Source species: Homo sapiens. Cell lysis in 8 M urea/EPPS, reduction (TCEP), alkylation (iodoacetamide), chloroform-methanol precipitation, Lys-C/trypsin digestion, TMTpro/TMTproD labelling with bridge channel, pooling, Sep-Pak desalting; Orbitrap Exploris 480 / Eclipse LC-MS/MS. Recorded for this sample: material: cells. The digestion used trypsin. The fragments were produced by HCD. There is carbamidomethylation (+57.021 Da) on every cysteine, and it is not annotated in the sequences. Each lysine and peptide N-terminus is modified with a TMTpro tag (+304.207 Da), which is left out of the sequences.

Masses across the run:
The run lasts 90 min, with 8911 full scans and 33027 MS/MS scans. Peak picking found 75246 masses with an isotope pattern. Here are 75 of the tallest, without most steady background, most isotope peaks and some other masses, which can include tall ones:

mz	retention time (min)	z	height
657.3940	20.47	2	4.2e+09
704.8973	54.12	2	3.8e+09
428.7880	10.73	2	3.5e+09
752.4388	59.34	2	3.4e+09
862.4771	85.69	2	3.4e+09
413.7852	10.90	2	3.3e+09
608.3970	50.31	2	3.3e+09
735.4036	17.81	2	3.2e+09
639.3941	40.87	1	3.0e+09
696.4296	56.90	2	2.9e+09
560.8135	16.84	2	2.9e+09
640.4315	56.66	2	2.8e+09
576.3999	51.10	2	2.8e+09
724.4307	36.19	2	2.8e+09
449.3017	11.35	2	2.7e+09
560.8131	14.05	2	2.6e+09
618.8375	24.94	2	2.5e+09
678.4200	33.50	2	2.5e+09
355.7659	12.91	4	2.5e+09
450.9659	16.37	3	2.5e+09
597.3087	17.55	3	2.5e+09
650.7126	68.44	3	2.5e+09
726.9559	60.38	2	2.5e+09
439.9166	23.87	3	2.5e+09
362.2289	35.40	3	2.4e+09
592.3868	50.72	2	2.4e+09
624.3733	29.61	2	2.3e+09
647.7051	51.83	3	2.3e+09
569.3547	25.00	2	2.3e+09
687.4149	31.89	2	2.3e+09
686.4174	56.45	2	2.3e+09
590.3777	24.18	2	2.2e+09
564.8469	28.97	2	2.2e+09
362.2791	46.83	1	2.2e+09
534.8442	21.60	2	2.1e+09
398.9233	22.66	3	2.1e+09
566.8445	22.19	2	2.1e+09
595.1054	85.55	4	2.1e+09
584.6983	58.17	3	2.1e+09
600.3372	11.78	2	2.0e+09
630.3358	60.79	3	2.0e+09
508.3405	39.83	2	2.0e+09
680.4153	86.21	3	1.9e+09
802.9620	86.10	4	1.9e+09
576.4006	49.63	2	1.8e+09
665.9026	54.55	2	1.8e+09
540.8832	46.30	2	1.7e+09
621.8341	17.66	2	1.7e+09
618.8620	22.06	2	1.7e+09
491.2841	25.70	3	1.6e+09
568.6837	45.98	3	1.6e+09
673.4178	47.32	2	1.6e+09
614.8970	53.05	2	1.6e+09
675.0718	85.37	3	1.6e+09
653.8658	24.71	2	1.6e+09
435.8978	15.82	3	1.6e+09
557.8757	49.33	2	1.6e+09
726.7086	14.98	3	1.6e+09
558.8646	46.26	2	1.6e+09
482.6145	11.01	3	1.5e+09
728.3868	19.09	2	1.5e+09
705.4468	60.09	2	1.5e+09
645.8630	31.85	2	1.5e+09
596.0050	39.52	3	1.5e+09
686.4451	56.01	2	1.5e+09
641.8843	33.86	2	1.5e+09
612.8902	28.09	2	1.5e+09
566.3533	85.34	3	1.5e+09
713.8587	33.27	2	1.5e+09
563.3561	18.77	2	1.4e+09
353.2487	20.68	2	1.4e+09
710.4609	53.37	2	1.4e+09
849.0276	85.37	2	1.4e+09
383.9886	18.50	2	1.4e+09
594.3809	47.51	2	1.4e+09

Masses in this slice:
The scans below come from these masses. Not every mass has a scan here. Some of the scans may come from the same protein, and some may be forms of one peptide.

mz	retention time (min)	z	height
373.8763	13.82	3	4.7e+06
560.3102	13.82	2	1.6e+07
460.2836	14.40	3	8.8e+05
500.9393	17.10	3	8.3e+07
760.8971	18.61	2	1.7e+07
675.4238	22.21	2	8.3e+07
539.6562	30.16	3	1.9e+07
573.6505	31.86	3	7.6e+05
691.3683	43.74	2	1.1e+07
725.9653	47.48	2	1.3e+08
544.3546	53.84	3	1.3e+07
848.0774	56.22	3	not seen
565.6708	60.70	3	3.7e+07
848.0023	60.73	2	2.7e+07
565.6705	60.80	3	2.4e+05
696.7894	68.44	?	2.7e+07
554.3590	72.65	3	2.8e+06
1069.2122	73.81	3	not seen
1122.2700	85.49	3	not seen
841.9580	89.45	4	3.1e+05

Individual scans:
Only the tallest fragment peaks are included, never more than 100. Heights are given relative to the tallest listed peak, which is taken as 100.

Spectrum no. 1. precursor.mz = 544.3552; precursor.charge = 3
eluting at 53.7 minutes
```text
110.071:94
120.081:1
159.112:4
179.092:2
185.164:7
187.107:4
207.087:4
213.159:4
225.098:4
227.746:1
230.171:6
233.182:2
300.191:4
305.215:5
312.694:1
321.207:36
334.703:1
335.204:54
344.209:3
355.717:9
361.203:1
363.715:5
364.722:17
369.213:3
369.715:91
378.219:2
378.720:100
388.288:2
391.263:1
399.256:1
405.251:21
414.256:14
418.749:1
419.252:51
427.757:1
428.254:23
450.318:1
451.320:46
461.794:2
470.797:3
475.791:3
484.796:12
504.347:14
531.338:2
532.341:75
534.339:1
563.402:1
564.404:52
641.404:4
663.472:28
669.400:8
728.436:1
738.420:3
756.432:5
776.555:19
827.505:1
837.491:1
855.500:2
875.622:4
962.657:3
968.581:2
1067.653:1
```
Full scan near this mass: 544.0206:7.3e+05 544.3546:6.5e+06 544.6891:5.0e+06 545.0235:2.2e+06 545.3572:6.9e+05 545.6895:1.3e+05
Explained peaks: 451.320 y1 +K, 564.404 y2 +I, 663.472 y3 +V, 776.555 y4 +L, 875.622 y5 +V, 962.657 y6 +S, 532.341 b2 +NL, 669.400 b3 +H, 335.204 b3++, 756.432 b4 +S, 378.720 b4++, 855.500 b5 +V, 428.254 b5++, 968.581 b6 +L, 484.796 b6++, 1067.653 b7 +V, 738.420 b4-H2O, 369.715 b4-H2O++, 837.491 b5-H2O, 475.791 b6-H2O++, 391.263 a1, 504.347 a2, 641.404 a3, 728.436 a4, 827.505 a5, 159.112 int. SV-CO, 185.164 int. VL-CO, 187.107 int. SV, 207.087 int. HS-H2O, 213.159 int. VL, 225.098 int. HS, 300.191 int. SVL, 110.071 immonium H, 305.215 whole tag
Putative peptide: NLHSVLVIK
Assignment confidence: very high

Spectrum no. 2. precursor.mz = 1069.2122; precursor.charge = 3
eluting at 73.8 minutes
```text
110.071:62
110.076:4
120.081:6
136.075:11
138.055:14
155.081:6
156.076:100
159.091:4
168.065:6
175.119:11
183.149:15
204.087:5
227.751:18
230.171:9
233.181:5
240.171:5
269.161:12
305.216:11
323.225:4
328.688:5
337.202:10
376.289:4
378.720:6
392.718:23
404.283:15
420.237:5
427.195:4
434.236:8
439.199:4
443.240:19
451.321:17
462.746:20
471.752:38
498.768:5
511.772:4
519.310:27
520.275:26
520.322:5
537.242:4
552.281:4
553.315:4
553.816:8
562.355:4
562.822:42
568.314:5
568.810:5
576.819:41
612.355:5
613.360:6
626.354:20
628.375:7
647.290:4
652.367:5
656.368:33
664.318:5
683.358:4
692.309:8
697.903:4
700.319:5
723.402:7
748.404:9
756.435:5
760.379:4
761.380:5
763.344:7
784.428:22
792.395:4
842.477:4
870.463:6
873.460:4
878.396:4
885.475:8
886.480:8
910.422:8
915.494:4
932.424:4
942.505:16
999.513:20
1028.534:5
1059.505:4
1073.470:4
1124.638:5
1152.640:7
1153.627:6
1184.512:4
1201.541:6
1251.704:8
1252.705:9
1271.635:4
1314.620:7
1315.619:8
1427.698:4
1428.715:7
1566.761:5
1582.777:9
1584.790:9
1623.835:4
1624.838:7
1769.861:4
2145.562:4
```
Explained peaks: 156.076 y1 +H, 269.161 y2 +I, 1028.534 y8, 1428.715 y12, 1582.777 y14 +PG, 404.283 b1 +V, 519.310 b2 +D, 656.368 b3 +H, 328.688 b3++, 784.428 b4 +Q, 392.718 b4++, 885.475 b5 +T, 443.240 b5++, 942.505 b6 +G, 471.752 b6++, 520.275 b7++ +P, 1152.640 b8 +I, 576.819 b8++, 1251.704 b9 +V, 626.354 b9++, 1623.835 b12 +WGE, 434.236 b5-H2O++, 462.746 b6-H2O++, 568.314 b8-NH3++, 376.289 a1, 628.375 a3, 756.435 a4, 1124.638 a8, 155.081 int. GP, 427.195 int. PGTNG, 439.199 int. FYQ, 552.281 int. FYQL, 553.315 int. PIVWG, 110.071 immonium H, 120.081 immonium F, 136.075 immonium Y, 159.091 immonium W, 305.216 whole tag, 886.480 b5 isotope, 1252.705 b9 isotope, 1624.838 b12 isotope
Putative peptide: VDHQTGPIVWGEPGTNGQHAFYQLIH
Assignment confidence: very high

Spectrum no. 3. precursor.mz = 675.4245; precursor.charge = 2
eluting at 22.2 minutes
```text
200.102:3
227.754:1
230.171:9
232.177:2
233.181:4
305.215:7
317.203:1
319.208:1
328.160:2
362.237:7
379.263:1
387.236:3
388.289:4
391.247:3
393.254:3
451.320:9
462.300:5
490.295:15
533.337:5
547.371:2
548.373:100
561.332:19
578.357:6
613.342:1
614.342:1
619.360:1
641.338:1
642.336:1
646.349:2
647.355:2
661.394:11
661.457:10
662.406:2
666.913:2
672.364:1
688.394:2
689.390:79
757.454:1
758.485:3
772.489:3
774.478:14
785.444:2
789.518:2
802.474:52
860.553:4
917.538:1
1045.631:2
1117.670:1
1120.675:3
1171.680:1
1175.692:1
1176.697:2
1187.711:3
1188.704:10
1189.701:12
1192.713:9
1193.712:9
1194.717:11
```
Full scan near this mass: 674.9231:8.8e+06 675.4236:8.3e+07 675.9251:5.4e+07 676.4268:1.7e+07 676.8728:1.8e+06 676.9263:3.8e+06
Explained peaks: 451.320 y1 +K, 548.373 y2 +P, 661.457 y3 +I, 789.518 y4 +Q, 860.553 y5 +A, 362.237 b1 +G, 490.295 b2 +Q, 561.332 b3 +A, 689.390 b4 +Q, 802.474 b5 +I, 772.489 y4-NH3, 672.364 b4-NH3, 785.444 b5-NH3, 462.300 a2, 533.337 a3, 661.394 a4, 774.478 a5, 666.913 parent-NH3++, 200.102 int. QA, 328.160 int. QAQ, 305.215 whole tag
Putative peptide: GQAQIPK
Assignment confidence: very high

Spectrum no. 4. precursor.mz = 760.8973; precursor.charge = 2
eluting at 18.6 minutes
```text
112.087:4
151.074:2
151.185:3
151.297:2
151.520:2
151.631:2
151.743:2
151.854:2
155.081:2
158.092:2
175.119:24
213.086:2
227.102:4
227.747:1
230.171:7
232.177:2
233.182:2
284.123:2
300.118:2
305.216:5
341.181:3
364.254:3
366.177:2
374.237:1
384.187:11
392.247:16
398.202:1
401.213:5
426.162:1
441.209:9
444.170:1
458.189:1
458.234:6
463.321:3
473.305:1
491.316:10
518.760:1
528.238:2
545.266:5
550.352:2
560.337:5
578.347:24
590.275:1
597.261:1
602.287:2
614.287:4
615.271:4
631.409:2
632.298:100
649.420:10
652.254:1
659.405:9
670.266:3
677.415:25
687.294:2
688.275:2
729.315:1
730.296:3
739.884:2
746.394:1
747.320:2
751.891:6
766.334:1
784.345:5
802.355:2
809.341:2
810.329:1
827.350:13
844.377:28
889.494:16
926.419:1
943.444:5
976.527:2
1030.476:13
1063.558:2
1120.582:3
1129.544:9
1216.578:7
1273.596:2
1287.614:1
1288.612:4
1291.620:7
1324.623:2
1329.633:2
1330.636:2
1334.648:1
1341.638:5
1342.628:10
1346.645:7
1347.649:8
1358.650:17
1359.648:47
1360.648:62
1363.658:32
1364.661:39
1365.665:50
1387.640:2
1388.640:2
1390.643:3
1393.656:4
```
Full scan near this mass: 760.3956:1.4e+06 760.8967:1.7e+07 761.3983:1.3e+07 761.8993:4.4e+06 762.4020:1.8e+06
Explained peaks: 175.119 y1 +R, 401.213 y3 +PE, 458.234 y4 +G, 545.266 y5 +S, 632.298 y6 +S, 747.320 y7 +D, 844.377 y8 +P, 943.444 y9 +V, 1030.476 y10 +S, 1129.544 y11 +V, 392.247 b1 +S, 491.316 b2 +V, 578.347 b3 +S, 677.415 b4 +V, 889.494 b6 +PD, 976.527 b7 +S, 1063.558 b8 +S, 1120.582 b9 +G, 158.092 y1-NH3, 384.187 y3-NH3, 441.209 y4-NH3, 528.238 y5-NH3, 614.287 y6-H2O, 615.271 y6-NH3, 729.315 y7-H2O, 730.296 y7-NH3, 827.350 y8-NH3, 926.419 y9-NH3, 473.305 b2-H2O, 560.337 b3-H2O, 659.405 b4-H2O, 364.254 a1, 463.321 a2, 550.352 a3, 649.420 a4, 751.891 parent-H2O++, 155.081 int. GP, 213.086 int. PD, 227.102 int. PE, 284.123 int. GPE, 300.118 int. PDS, 444.170 int. PDSSG, 112.087 immonium R-NH3, 305.216 whole tag
Putative peptide: SVSVPDSSGPER
Assignment confidence: very high

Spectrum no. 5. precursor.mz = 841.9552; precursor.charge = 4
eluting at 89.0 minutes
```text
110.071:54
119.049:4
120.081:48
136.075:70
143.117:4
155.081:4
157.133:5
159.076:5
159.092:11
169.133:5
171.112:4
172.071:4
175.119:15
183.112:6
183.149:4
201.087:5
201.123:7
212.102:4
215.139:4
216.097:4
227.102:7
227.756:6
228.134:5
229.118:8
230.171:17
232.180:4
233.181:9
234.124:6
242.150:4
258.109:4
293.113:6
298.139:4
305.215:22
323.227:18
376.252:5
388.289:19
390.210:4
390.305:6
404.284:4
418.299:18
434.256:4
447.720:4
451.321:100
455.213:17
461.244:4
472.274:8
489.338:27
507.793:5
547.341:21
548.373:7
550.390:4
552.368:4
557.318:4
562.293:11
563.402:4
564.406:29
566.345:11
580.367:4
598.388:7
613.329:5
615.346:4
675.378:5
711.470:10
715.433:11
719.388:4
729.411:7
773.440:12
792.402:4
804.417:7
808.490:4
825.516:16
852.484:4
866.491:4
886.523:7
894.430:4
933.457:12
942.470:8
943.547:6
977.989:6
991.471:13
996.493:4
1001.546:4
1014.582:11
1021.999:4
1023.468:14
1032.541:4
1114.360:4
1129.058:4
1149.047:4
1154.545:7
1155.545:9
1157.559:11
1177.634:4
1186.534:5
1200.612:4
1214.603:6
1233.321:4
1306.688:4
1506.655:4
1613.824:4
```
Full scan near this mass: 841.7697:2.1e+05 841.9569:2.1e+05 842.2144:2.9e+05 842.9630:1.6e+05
Explained peaks: 451.321 y1 +K, 564.406 y2 +I, 711.470 y3 +F, 825.516 y4 +N, 418.299 b1 +I, 547.341 b2 +E, 773.440 b4 +PE, 886.523 b5 +L, 1001.546 b6 +D, 942.470 b15++, 977.989 b16++ +A, 1129.058 b19++ +STN, 1157.559 b20++ +G, 808.490 y4-NH3, 1613.824 b13-H2O, 933.457 b15-H2O++, 1149.047 b20-NH3++, 390.305 a1, 216.097 int. GSA, 455.213 int. PELD, 110.071 immonium H, 120.081 immonium F, 305.215 whole tag
Putative peptide: IEPELDGSAQVTSHDASTNGLINFIK
Assignment confidence: very high

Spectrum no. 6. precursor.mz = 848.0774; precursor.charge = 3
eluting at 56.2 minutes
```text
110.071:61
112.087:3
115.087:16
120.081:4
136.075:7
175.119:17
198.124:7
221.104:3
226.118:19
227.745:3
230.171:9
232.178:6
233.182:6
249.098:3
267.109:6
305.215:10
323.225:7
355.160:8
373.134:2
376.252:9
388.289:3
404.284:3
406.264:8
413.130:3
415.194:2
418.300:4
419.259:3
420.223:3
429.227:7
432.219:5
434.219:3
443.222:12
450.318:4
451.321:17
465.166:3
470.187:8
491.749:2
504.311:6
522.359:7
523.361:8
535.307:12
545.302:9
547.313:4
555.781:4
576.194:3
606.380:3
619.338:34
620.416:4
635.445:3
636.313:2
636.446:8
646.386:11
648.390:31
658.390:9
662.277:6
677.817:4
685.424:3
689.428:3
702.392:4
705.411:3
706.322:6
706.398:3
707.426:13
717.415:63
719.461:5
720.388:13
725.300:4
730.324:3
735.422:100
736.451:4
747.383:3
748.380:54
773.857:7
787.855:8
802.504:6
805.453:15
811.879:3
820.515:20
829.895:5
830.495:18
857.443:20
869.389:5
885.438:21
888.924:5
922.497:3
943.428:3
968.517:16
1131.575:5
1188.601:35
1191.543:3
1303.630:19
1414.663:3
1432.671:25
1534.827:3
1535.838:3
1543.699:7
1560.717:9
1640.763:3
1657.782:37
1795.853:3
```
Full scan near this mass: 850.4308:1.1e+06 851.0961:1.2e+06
Explained peaks: 175.119 y1 +R, 432.219 y3 +QE, 545.302 y4 +L, 658.390 y5 +L, 805.453 y6 +F, 968.517 y7 +Y, 1131.575 y8 +Y, 1188.601 y9 +G, 1303.630 y10 +D, 1432.671 y11 +E, 1560.717 y12 +Q, 1657.782 y13 +P, 376.252 b1 +A, 504.311 b2 +Q, 619.338 b3 +D, 748.380 b4 +E, 885.438 b5 +H, 443.222 b5++, 491.749 b6++ +P, 555.781 b7++ +Q, 677.817 b9++ +ED, 706.322 b10++ +G, 787.855 b11++ +Y, 869.389 b12++ +Y, 415.194 y3-NH3, 1414.663 y11-H2O, 1543.699 y12-NH3, 1640.763 y13-NH3, 888.924 y14-H2O++, 434.219 b5-H2O++, 720.388 a4, 857.443 a5, 198.124 int. PQ-CO, 226.118 int. PQ, 249.098 int. EH-H2O, 267.109 int. EH, 355.160 int. PQE, 373.134 int. QDE, 470.187 int. PQED, 110.071 immonium H, 112.087 immonium R-NH3, 120.081 immonium F, 136.075 immonium Y, 305.215 whole tag
Putative peptide: AQDEHPQEDGYYFLLQER
Assignment confidence: very high

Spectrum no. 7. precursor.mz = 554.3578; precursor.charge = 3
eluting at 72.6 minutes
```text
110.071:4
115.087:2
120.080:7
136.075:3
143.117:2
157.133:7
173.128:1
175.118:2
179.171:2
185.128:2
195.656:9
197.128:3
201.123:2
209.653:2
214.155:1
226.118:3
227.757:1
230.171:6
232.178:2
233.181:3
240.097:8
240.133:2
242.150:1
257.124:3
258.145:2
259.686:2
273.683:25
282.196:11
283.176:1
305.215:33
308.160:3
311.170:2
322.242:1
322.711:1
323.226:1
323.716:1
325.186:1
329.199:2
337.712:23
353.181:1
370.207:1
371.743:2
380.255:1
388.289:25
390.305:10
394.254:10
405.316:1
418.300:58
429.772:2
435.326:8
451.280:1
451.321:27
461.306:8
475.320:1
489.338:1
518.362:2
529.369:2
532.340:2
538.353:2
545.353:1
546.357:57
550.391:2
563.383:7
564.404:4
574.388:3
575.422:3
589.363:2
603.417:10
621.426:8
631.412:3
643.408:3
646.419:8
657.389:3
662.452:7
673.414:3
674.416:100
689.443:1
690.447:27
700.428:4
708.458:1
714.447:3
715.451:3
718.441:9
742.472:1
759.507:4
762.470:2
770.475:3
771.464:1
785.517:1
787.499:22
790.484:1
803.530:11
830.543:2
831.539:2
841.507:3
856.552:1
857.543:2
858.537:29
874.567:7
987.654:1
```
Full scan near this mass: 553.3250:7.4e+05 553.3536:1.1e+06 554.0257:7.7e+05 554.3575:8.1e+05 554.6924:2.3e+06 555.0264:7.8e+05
Explained peaks: 451.321 y1 +K, 564.404 y2 +L, 621.426 y3 +G, 690.447 y4 +S(-h2o), 803.530 y5 +I, 874.567 y6 +A, 987.654 y7 +L, 418.300 b1 +I, 546.357 b2 +Q, 674.416 b3 +Q, 787.499 b4 +L, 858.537 b5 +A, 603.417 y3-H2O, 673.414 y4-NH3, 785.517 y5-H2O, 856.552 y6-H2O, 857.543 y6-NH3, 657.389 b3-NH3, 770.475 b4-NH3, 841.507 b5-NH3, 390.305 a1, 518.362 a2, 646.419 a3, 759.507 a4, 830.543 a5, 157.133 int. LA-CO, 185.128 int. LA, 214.155 int. QL-CO, 240.133 int. IS(-h2o)G, 242.150 int. QL, 257.124 int. QQ, 311.170 int. AIS(-h2o)G, 370.207 int. QQL, 305.215 whole tag
Putative peptide: IQQLAIS(-h2o)GLK
Assignment confidence: high

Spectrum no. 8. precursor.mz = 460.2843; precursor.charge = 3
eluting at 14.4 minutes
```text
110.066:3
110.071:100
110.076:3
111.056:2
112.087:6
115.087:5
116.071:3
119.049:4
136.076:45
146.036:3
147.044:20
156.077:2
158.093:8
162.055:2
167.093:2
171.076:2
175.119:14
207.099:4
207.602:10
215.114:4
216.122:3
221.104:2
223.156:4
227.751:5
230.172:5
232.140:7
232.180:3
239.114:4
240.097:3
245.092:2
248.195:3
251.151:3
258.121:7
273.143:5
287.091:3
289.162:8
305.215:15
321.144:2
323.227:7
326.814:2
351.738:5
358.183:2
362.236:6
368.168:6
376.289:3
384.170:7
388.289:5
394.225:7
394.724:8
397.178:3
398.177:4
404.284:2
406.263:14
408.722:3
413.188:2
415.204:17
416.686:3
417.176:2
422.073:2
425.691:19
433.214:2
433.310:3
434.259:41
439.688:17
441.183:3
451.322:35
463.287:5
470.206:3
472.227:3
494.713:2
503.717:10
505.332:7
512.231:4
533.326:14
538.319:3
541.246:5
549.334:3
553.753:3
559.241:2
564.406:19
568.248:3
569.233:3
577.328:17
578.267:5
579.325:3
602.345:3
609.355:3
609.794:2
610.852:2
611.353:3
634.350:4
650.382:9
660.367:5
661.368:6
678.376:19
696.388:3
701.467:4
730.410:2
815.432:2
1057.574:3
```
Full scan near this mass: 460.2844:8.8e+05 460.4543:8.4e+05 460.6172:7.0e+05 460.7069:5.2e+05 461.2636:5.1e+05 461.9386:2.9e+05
Explained peaks: 451.322 y1 +K, 564.406 y2 +L, 701.467 y3 +H, 406.263 b1 +T, 463.287 b2 +G, 577.328 b3 +N, 678.376 b4 +T, 815.432 b5 +H, 433.310 y1-H2O, 660.367 b4-H2O, 549.334 a3, 650.382 a4, 110.071 immonium H, 305.215 whole tag
Putative peptide: TGNTHLK
Assignment confidence: high

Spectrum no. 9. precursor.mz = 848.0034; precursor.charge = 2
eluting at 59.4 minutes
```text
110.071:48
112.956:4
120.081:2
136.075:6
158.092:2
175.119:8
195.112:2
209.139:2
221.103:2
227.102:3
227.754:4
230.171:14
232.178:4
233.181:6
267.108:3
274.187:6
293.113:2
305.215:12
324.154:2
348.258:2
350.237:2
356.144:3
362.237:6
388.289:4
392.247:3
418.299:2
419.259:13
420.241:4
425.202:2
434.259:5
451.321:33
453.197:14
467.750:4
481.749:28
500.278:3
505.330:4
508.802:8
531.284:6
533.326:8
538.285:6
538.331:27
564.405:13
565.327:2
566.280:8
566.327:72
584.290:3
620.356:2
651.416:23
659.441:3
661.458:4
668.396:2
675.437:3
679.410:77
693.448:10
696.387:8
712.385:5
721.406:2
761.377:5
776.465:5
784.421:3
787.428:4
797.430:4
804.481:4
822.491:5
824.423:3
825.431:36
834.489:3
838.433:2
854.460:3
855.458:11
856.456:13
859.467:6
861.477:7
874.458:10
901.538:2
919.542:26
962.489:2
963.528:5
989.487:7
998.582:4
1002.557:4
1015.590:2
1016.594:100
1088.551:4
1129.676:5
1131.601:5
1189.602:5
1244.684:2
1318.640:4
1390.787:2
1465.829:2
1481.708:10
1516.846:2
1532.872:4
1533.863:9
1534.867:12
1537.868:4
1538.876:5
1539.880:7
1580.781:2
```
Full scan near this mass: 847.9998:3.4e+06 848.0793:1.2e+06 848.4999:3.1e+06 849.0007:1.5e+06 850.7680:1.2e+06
Explained peaks: 451.321 y1 +K, 564.405 y2 +I, 693.448 y3 +E, 822.491 y4 +E, 919.542 y5 +P, 1016.594 y6 +P, 508.802 y6++, 1129.676 y7 +L, 362.237 b1 +G, 419.259 b2 +G, 566.327 b3 +F, 679.410 b4 +L, 776.465 b5 +P, 1002.557 b7 +PE, 1131.601 b8 +E, 1244.684 b9 +I, 675.437 y3-H2O, 804.481 y4-H2O, 901.538 y5-H2O, 998.582 y6-H2O, 538.331 a3, 651.416 a4, 195.112 int. PP, 227.102 int. PE, 324.154 int. PPE, 356.144 int. PEE, 453.197 int. PPEE, 566.280 int. PPEEI, 120.081 immonium F, 305.215 whole tag
Putative peptide: GGFLPPEEIK
Assignment confidence: very high

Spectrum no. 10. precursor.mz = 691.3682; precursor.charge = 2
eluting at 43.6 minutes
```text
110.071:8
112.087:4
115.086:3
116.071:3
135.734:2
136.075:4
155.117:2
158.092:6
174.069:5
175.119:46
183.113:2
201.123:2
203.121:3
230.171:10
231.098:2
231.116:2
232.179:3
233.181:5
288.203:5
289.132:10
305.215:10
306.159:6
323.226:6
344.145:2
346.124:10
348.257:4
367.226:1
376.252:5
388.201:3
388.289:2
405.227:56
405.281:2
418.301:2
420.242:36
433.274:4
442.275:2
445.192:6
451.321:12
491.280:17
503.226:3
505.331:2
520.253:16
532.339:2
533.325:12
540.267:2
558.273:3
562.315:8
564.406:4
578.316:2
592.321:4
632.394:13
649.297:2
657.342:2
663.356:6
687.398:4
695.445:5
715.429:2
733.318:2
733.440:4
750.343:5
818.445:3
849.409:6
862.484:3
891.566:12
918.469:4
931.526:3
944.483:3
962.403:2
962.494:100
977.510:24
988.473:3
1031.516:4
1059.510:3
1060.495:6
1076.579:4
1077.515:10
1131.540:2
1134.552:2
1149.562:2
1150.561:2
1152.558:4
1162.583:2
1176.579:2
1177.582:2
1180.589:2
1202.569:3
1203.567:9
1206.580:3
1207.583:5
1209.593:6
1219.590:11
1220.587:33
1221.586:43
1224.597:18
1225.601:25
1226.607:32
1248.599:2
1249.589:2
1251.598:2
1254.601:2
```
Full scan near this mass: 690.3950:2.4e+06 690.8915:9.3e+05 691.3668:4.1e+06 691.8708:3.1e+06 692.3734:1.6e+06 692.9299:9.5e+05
Explained peaks: 175.119 y1 +R, 306.159 y2 +M, 405.227 y3 +V, 520.253 y4 +D, 649.297 y5 +E, 750.343 y6 +T, 849.409 y7 +V, 962.494 y8 +L, 420.242 b1 +N(deam), 533.325 b2 +L, 632.394 b3 +V, 733.440 b4 +T, 862.484 b5 +E, 977.510 b6 +D, 1076.579 b7 +V, 158.092 y1-NH3, 289.132 y2-NH3, 388.201 y3-NH3, 503.226 y4-NH3, 733.318 y6-NH3, 944.483 y8-H2O, 715.429 b4-H2O, 505.331 a2, 183.113 int. VT-H2O, 201.123 int. VT, 203.121 int. VM-CO, 231.098 int. TE, 231.116 int. VM, 344.145 int. EDV, 346.124 int. TED, 445.192 int. VTED, 112.087 immonium R-NH3, 305.215 whole tag
Putative peptide: N(deam)LVTEDVMR
Assignment confidence: very high

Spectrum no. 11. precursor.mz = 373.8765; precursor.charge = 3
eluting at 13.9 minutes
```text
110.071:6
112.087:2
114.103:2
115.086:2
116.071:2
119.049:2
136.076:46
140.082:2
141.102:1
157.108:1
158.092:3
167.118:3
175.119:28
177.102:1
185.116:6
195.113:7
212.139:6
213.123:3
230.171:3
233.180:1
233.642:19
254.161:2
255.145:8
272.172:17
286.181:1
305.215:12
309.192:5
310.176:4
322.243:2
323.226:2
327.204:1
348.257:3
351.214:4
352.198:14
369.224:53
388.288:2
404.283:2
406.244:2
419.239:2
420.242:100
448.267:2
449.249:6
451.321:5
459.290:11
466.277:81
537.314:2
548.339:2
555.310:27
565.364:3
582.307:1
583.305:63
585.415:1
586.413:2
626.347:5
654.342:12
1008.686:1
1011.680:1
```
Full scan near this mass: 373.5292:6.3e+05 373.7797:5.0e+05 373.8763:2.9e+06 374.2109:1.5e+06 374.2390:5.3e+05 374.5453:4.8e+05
Explained peaks: 175.119 y1 +R, 272.172 y2 +P, 369.224 y3 +P, 185.116 y3++, 466.277 y4 +P, 233.642 y4++, 537.314 y5 +A, 420.242 b1 +D, 583.305 b2 +Y, 654.342 b3 +A, 157.108 y1-H2O, 158.092 y1-NH3, 254.161 y2-H2O, 255.145 y2-NH3, 351.214 y3-H2O, 352.198 y3-NH3, 448.267 y4-H2O, 449.249 y4-NH3, 555.310 a2, 626.347 a3, 167.118 int. PP-CO, 195.113 int. PP, 112.087 immonium R-NH3, 136.076 immonium Y, 305.215 whole tag
Putative peptide: DYAPPPR
Assignment confidence: very high

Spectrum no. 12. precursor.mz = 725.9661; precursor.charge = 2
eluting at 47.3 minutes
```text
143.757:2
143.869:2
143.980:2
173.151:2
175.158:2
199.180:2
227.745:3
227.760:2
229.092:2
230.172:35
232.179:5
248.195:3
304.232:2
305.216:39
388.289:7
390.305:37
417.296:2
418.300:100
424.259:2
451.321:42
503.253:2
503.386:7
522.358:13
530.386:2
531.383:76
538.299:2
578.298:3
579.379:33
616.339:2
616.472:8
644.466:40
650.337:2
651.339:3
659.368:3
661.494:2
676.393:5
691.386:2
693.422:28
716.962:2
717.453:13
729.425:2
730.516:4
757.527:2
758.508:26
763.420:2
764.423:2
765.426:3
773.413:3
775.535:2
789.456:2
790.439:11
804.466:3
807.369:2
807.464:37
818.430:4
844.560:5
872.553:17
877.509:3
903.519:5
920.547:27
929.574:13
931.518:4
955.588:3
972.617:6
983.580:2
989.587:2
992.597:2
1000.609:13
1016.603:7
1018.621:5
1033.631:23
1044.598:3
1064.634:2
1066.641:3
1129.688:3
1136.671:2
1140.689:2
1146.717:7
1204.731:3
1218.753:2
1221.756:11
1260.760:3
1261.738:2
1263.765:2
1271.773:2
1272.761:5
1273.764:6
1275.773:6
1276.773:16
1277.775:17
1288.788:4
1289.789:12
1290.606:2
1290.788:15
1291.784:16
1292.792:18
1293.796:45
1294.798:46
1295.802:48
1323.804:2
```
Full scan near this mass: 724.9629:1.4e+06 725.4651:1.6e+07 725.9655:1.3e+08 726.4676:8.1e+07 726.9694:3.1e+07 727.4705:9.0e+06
Explained peaks: 451.321 y1 +K, 522.358 y2 +A, 579.379 y3 +G, 693.422 y4 +N, 807.464 y5 +N, 920.547 y6 +L, 1033.631 y7 +L, 418.300 b1 +L, 531.383 b2 +L, 644.466 b3 +L, 758.508 b4 +N, 872.553 b5 +N, 929.574 b6 +G, 1000.609 b7 +A, 676.393 y4-NH3, 790.439 y5-NH3, 903.519 y6-NH3, 1016.603 y7-NH3, 983.580 b7-NH3, 390.305 a1, 503.386 a2, 616.472 a3, 730.516 a4, 844.560 a5, 972.617 a7, 716.962 parent-H2O++, 717.453 parent-NH3++, 229.092 int. NN, 305.216 whole tag
Putative peptide: LLLNNGAK
Assignment confidence: very high

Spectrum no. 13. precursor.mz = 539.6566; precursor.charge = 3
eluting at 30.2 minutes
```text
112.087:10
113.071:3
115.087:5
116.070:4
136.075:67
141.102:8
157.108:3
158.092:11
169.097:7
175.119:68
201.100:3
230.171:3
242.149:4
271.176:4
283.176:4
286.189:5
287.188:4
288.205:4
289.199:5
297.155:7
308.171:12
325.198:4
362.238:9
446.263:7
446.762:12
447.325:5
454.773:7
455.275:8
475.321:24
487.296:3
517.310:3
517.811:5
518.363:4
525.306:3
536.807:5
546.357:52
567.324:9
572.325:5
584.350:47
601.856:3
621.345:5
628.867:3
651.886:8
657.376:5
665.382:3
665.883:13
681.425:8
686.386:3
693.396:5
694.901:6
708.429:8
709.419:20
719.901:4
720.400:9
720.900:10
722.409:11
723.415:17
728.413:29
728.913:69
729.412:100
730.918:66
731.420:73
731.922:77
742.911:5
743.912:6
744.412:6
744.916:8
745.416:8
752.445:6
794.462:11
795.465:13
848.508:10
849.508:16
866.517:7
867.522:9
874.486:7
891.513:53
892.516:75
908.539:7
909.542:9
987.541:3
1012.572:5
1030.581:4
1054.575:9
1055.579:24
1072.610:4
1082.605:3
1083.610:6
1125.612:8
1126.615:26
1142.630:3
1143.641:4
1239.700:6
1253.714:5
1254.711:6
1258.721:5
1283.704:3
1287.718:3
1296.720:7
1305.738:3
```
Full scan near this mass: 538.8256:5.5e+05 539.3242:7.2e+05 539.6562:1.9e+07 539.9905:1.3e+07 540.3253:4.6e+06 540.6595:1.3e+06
Explained peaks: 175.119 y1 +R, 288.205 y2 +L, 487.296 y4 +AQ, 584.350 y5 +P, 908.539 y8 +PAR, 454.773 y8++, 1142.630 y10 +AY, 362.238 b1 +G, 475.321 b2 +L, 546.357 b3 +A, 709.419 b4 +Y, 517.310 b7++ +PAR, 665.382 b10++ +PAQ, 157.108 y1-H2O, 158.092 y1-NH3, 271.176 y2-NH3, 567.324 y5-NH3, 723.415 y6-NH3, 794.462 y7-NH3, 891.513 y8-NH3, 446.263 y8-NH3++, 1054.575 y9-NH3, 1125.612 y10-NH3, 447.325 a2, 518.363 a3, 681.425 a4, 297.155 int. PAQ, 325.198 int. PAR, 621.345 int. PARPAQ, 112.087 immonium R-NH3, 136.075 immonium Y, 1143.641 y10 isotope
Putative peptide: GLAYPARPAQLR
Assignment confidence: very high

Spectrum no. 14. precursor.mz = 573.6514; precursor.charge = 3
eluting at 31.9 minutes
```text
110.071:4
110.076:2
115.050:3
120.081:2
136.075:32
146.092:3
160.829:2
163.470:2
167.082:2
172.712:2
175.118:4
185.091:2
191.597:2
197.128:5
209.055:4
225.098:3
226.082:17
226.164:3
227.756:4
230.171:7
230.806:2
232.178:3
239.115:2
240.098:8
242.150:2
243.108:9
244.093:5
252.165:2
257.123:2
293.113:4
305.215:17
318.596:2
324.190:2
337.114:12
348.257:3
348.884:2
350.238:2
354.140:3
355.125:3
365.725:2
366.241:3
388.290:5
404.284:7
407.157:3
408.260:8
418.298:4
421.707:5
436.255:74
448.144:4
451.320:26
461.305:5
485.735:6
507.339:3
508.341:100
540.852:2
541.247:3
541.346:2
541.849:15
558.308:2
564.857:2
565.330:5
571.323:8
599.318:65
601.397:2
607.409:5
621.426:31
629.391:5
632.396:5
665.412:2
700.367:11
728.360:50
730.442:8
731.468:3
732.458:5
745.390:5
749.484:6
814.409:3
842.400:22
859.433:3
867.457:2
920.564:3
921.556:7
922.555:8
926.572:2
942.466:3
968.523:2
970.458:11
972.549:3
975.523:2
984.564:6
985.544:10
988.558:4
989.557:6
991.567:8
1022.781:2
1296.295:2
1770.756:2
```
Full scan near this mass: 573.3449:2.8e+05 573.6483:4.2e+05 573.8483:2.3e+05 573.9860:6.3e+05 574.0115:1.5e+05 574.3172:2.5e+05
Explained peaks: 451.320 y1 +K, 226.164 y1++, 508.341 y2 +G, 621.426 y3 +L, 749.484 y4 +Q, 436.255 b1 +M, 599.318 b2 +Y, 728.360 b3 +E, 842.400 b4 +N, 970.458 b5 +Q, 732.458 y4-NH3, 408.260 a1, 571.323 a2, 700.367 a3, 814.409 a4, 942.466 a5, 226.082 int. EN-H2O, 242.150 int. QL, 243.108 int. NQ, 244.093 int. EN, 257.123 int. QQ, 293.113 int. YE, 407.157 int. YEN, 136.075 immonium Y, 305.215 whole tag
Putative peptide: MYENQQLGK
Assignment confidence: very high

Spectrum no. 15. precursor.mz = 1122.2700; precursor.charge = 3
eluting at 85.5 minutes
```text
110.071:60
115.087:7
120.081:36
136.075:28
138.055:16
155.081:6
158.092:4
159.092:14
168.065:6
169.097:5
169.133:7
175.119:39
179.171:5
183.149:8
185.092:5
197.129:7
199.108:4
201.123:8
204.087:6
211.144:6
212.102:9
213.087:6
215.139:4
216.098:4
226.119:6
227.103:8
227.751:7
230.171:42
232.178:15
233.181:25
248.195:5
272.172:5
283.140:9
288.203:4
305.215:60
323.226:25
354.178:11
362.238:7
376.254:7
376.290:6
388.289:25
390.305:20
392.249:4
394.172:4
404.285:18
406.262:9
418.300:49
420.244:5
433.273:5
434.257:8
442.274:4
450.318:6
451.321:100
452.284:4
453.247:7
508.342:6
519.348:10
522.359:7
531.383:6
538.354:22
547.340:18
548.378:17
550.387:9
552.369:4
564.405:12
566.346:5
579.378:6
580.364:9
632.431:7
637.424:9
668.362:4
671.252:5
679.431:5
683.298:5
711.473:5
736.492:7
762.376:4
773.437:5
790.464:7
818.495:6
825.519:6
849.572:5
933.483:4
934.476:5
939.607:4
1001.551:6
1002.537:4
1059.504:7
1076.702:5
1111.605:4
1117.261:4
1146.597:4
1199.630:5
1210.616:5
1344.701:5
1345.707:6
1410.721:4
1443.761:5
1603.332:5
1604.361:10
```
Same neutral mass as scan 5, at another charge, but 4 min earlier. The peaks in common include scan 5's b1, b2, b4, b6, y1, y2, y3 and y4.
Explained peaks: 451.321 y1 +K, 564.405 y2 +I, 711.473 y3 +F, 825.519 y4 +N, 418.300 b1 +I, 547.340 b2 +E, 773.437 b4 +PE, 1001.551 b6 +LD, 1344.701 b10, 1443.761 b11 +V, 1002.537 y16-NH3++, 390.305 a1, 519.348 a2, 216.098 int. GSA, 110.071 immonium H, 120.081 immonium F, 305.215 whole tag, 1345.707 b10 isotope
Putative peptide: IEPELDGSAQVTSHDASTNGLINFIK
Assignment confidence: high

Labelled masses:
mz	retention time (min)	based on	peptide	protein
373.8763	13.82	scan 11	DYAPPPR	RBMX (or a close relative)
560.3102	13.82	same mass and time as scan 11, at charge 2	DYAPPPR	RBMX (or a close relative)
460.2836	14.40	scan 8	TGNTHLK	RAPGEF6
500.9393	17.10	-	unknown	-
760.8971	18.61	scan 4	SVSVPDSSGPER	HNRNPK
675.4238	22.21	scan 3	GQAQIPK	XRN2
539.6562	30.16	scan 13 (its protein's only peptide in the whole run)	GLAYPARPAQLR	LEMD2 (rests on one peptide)
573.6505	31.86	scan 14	MYENQQLGK	MYO9B
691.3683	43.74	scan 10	N(deam)LVTEDVMR	GPI
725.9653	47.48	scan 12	LLLNNGAK	AKR1B1
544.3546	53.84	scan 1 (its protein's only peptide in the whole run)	NLHSVLVIK	RANBP6 (rests on one peptide)
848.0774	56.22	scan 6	AQDEHPQEDGYYFLLQER	MYO9B
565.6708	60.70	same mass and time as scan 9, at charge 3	GGFLPPEEIK	XRN2
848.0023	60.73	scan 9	GGFLPPEEIK	XRN2
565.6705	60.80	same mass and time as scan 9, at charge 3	GGFLPPEEIK	XRN2
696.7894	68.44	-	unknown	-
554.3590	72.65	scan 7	IQQLAIS(-h2o)GLK	AP3M2 (or a close relative)
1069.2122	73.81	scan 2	VDHQTGPIVWGEPGTNGQHAFYQLIH	GPI
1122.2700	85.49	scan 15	IEPELDGSAQVTSHDASTNGLINFIK	GPI
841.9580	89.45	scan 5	IEPELDGSAQVTSHDASTNGLINFIK	GPI

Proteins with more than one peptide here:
- Scans 2, 5, 10 and 15: 3 peptides of Glucose-6-phosphate isomerase (GPI, P06744). These scans cover residues 58-66, 371-396 and 525-550 of its 558 residues.
- Scans 3 and 9: 2 peptides of 5'-3' exoribonuclease 2 (XRN2, Q9H0D6). These scans cover residues 143-152 and 852-858 of its 950 residues.
- Scans 6 and 14: 2 peptides of Unconventional myosin-IXb (MYO9B, Q13459). These scans cover residues 95-112 and 202-210 of its 2157 residues.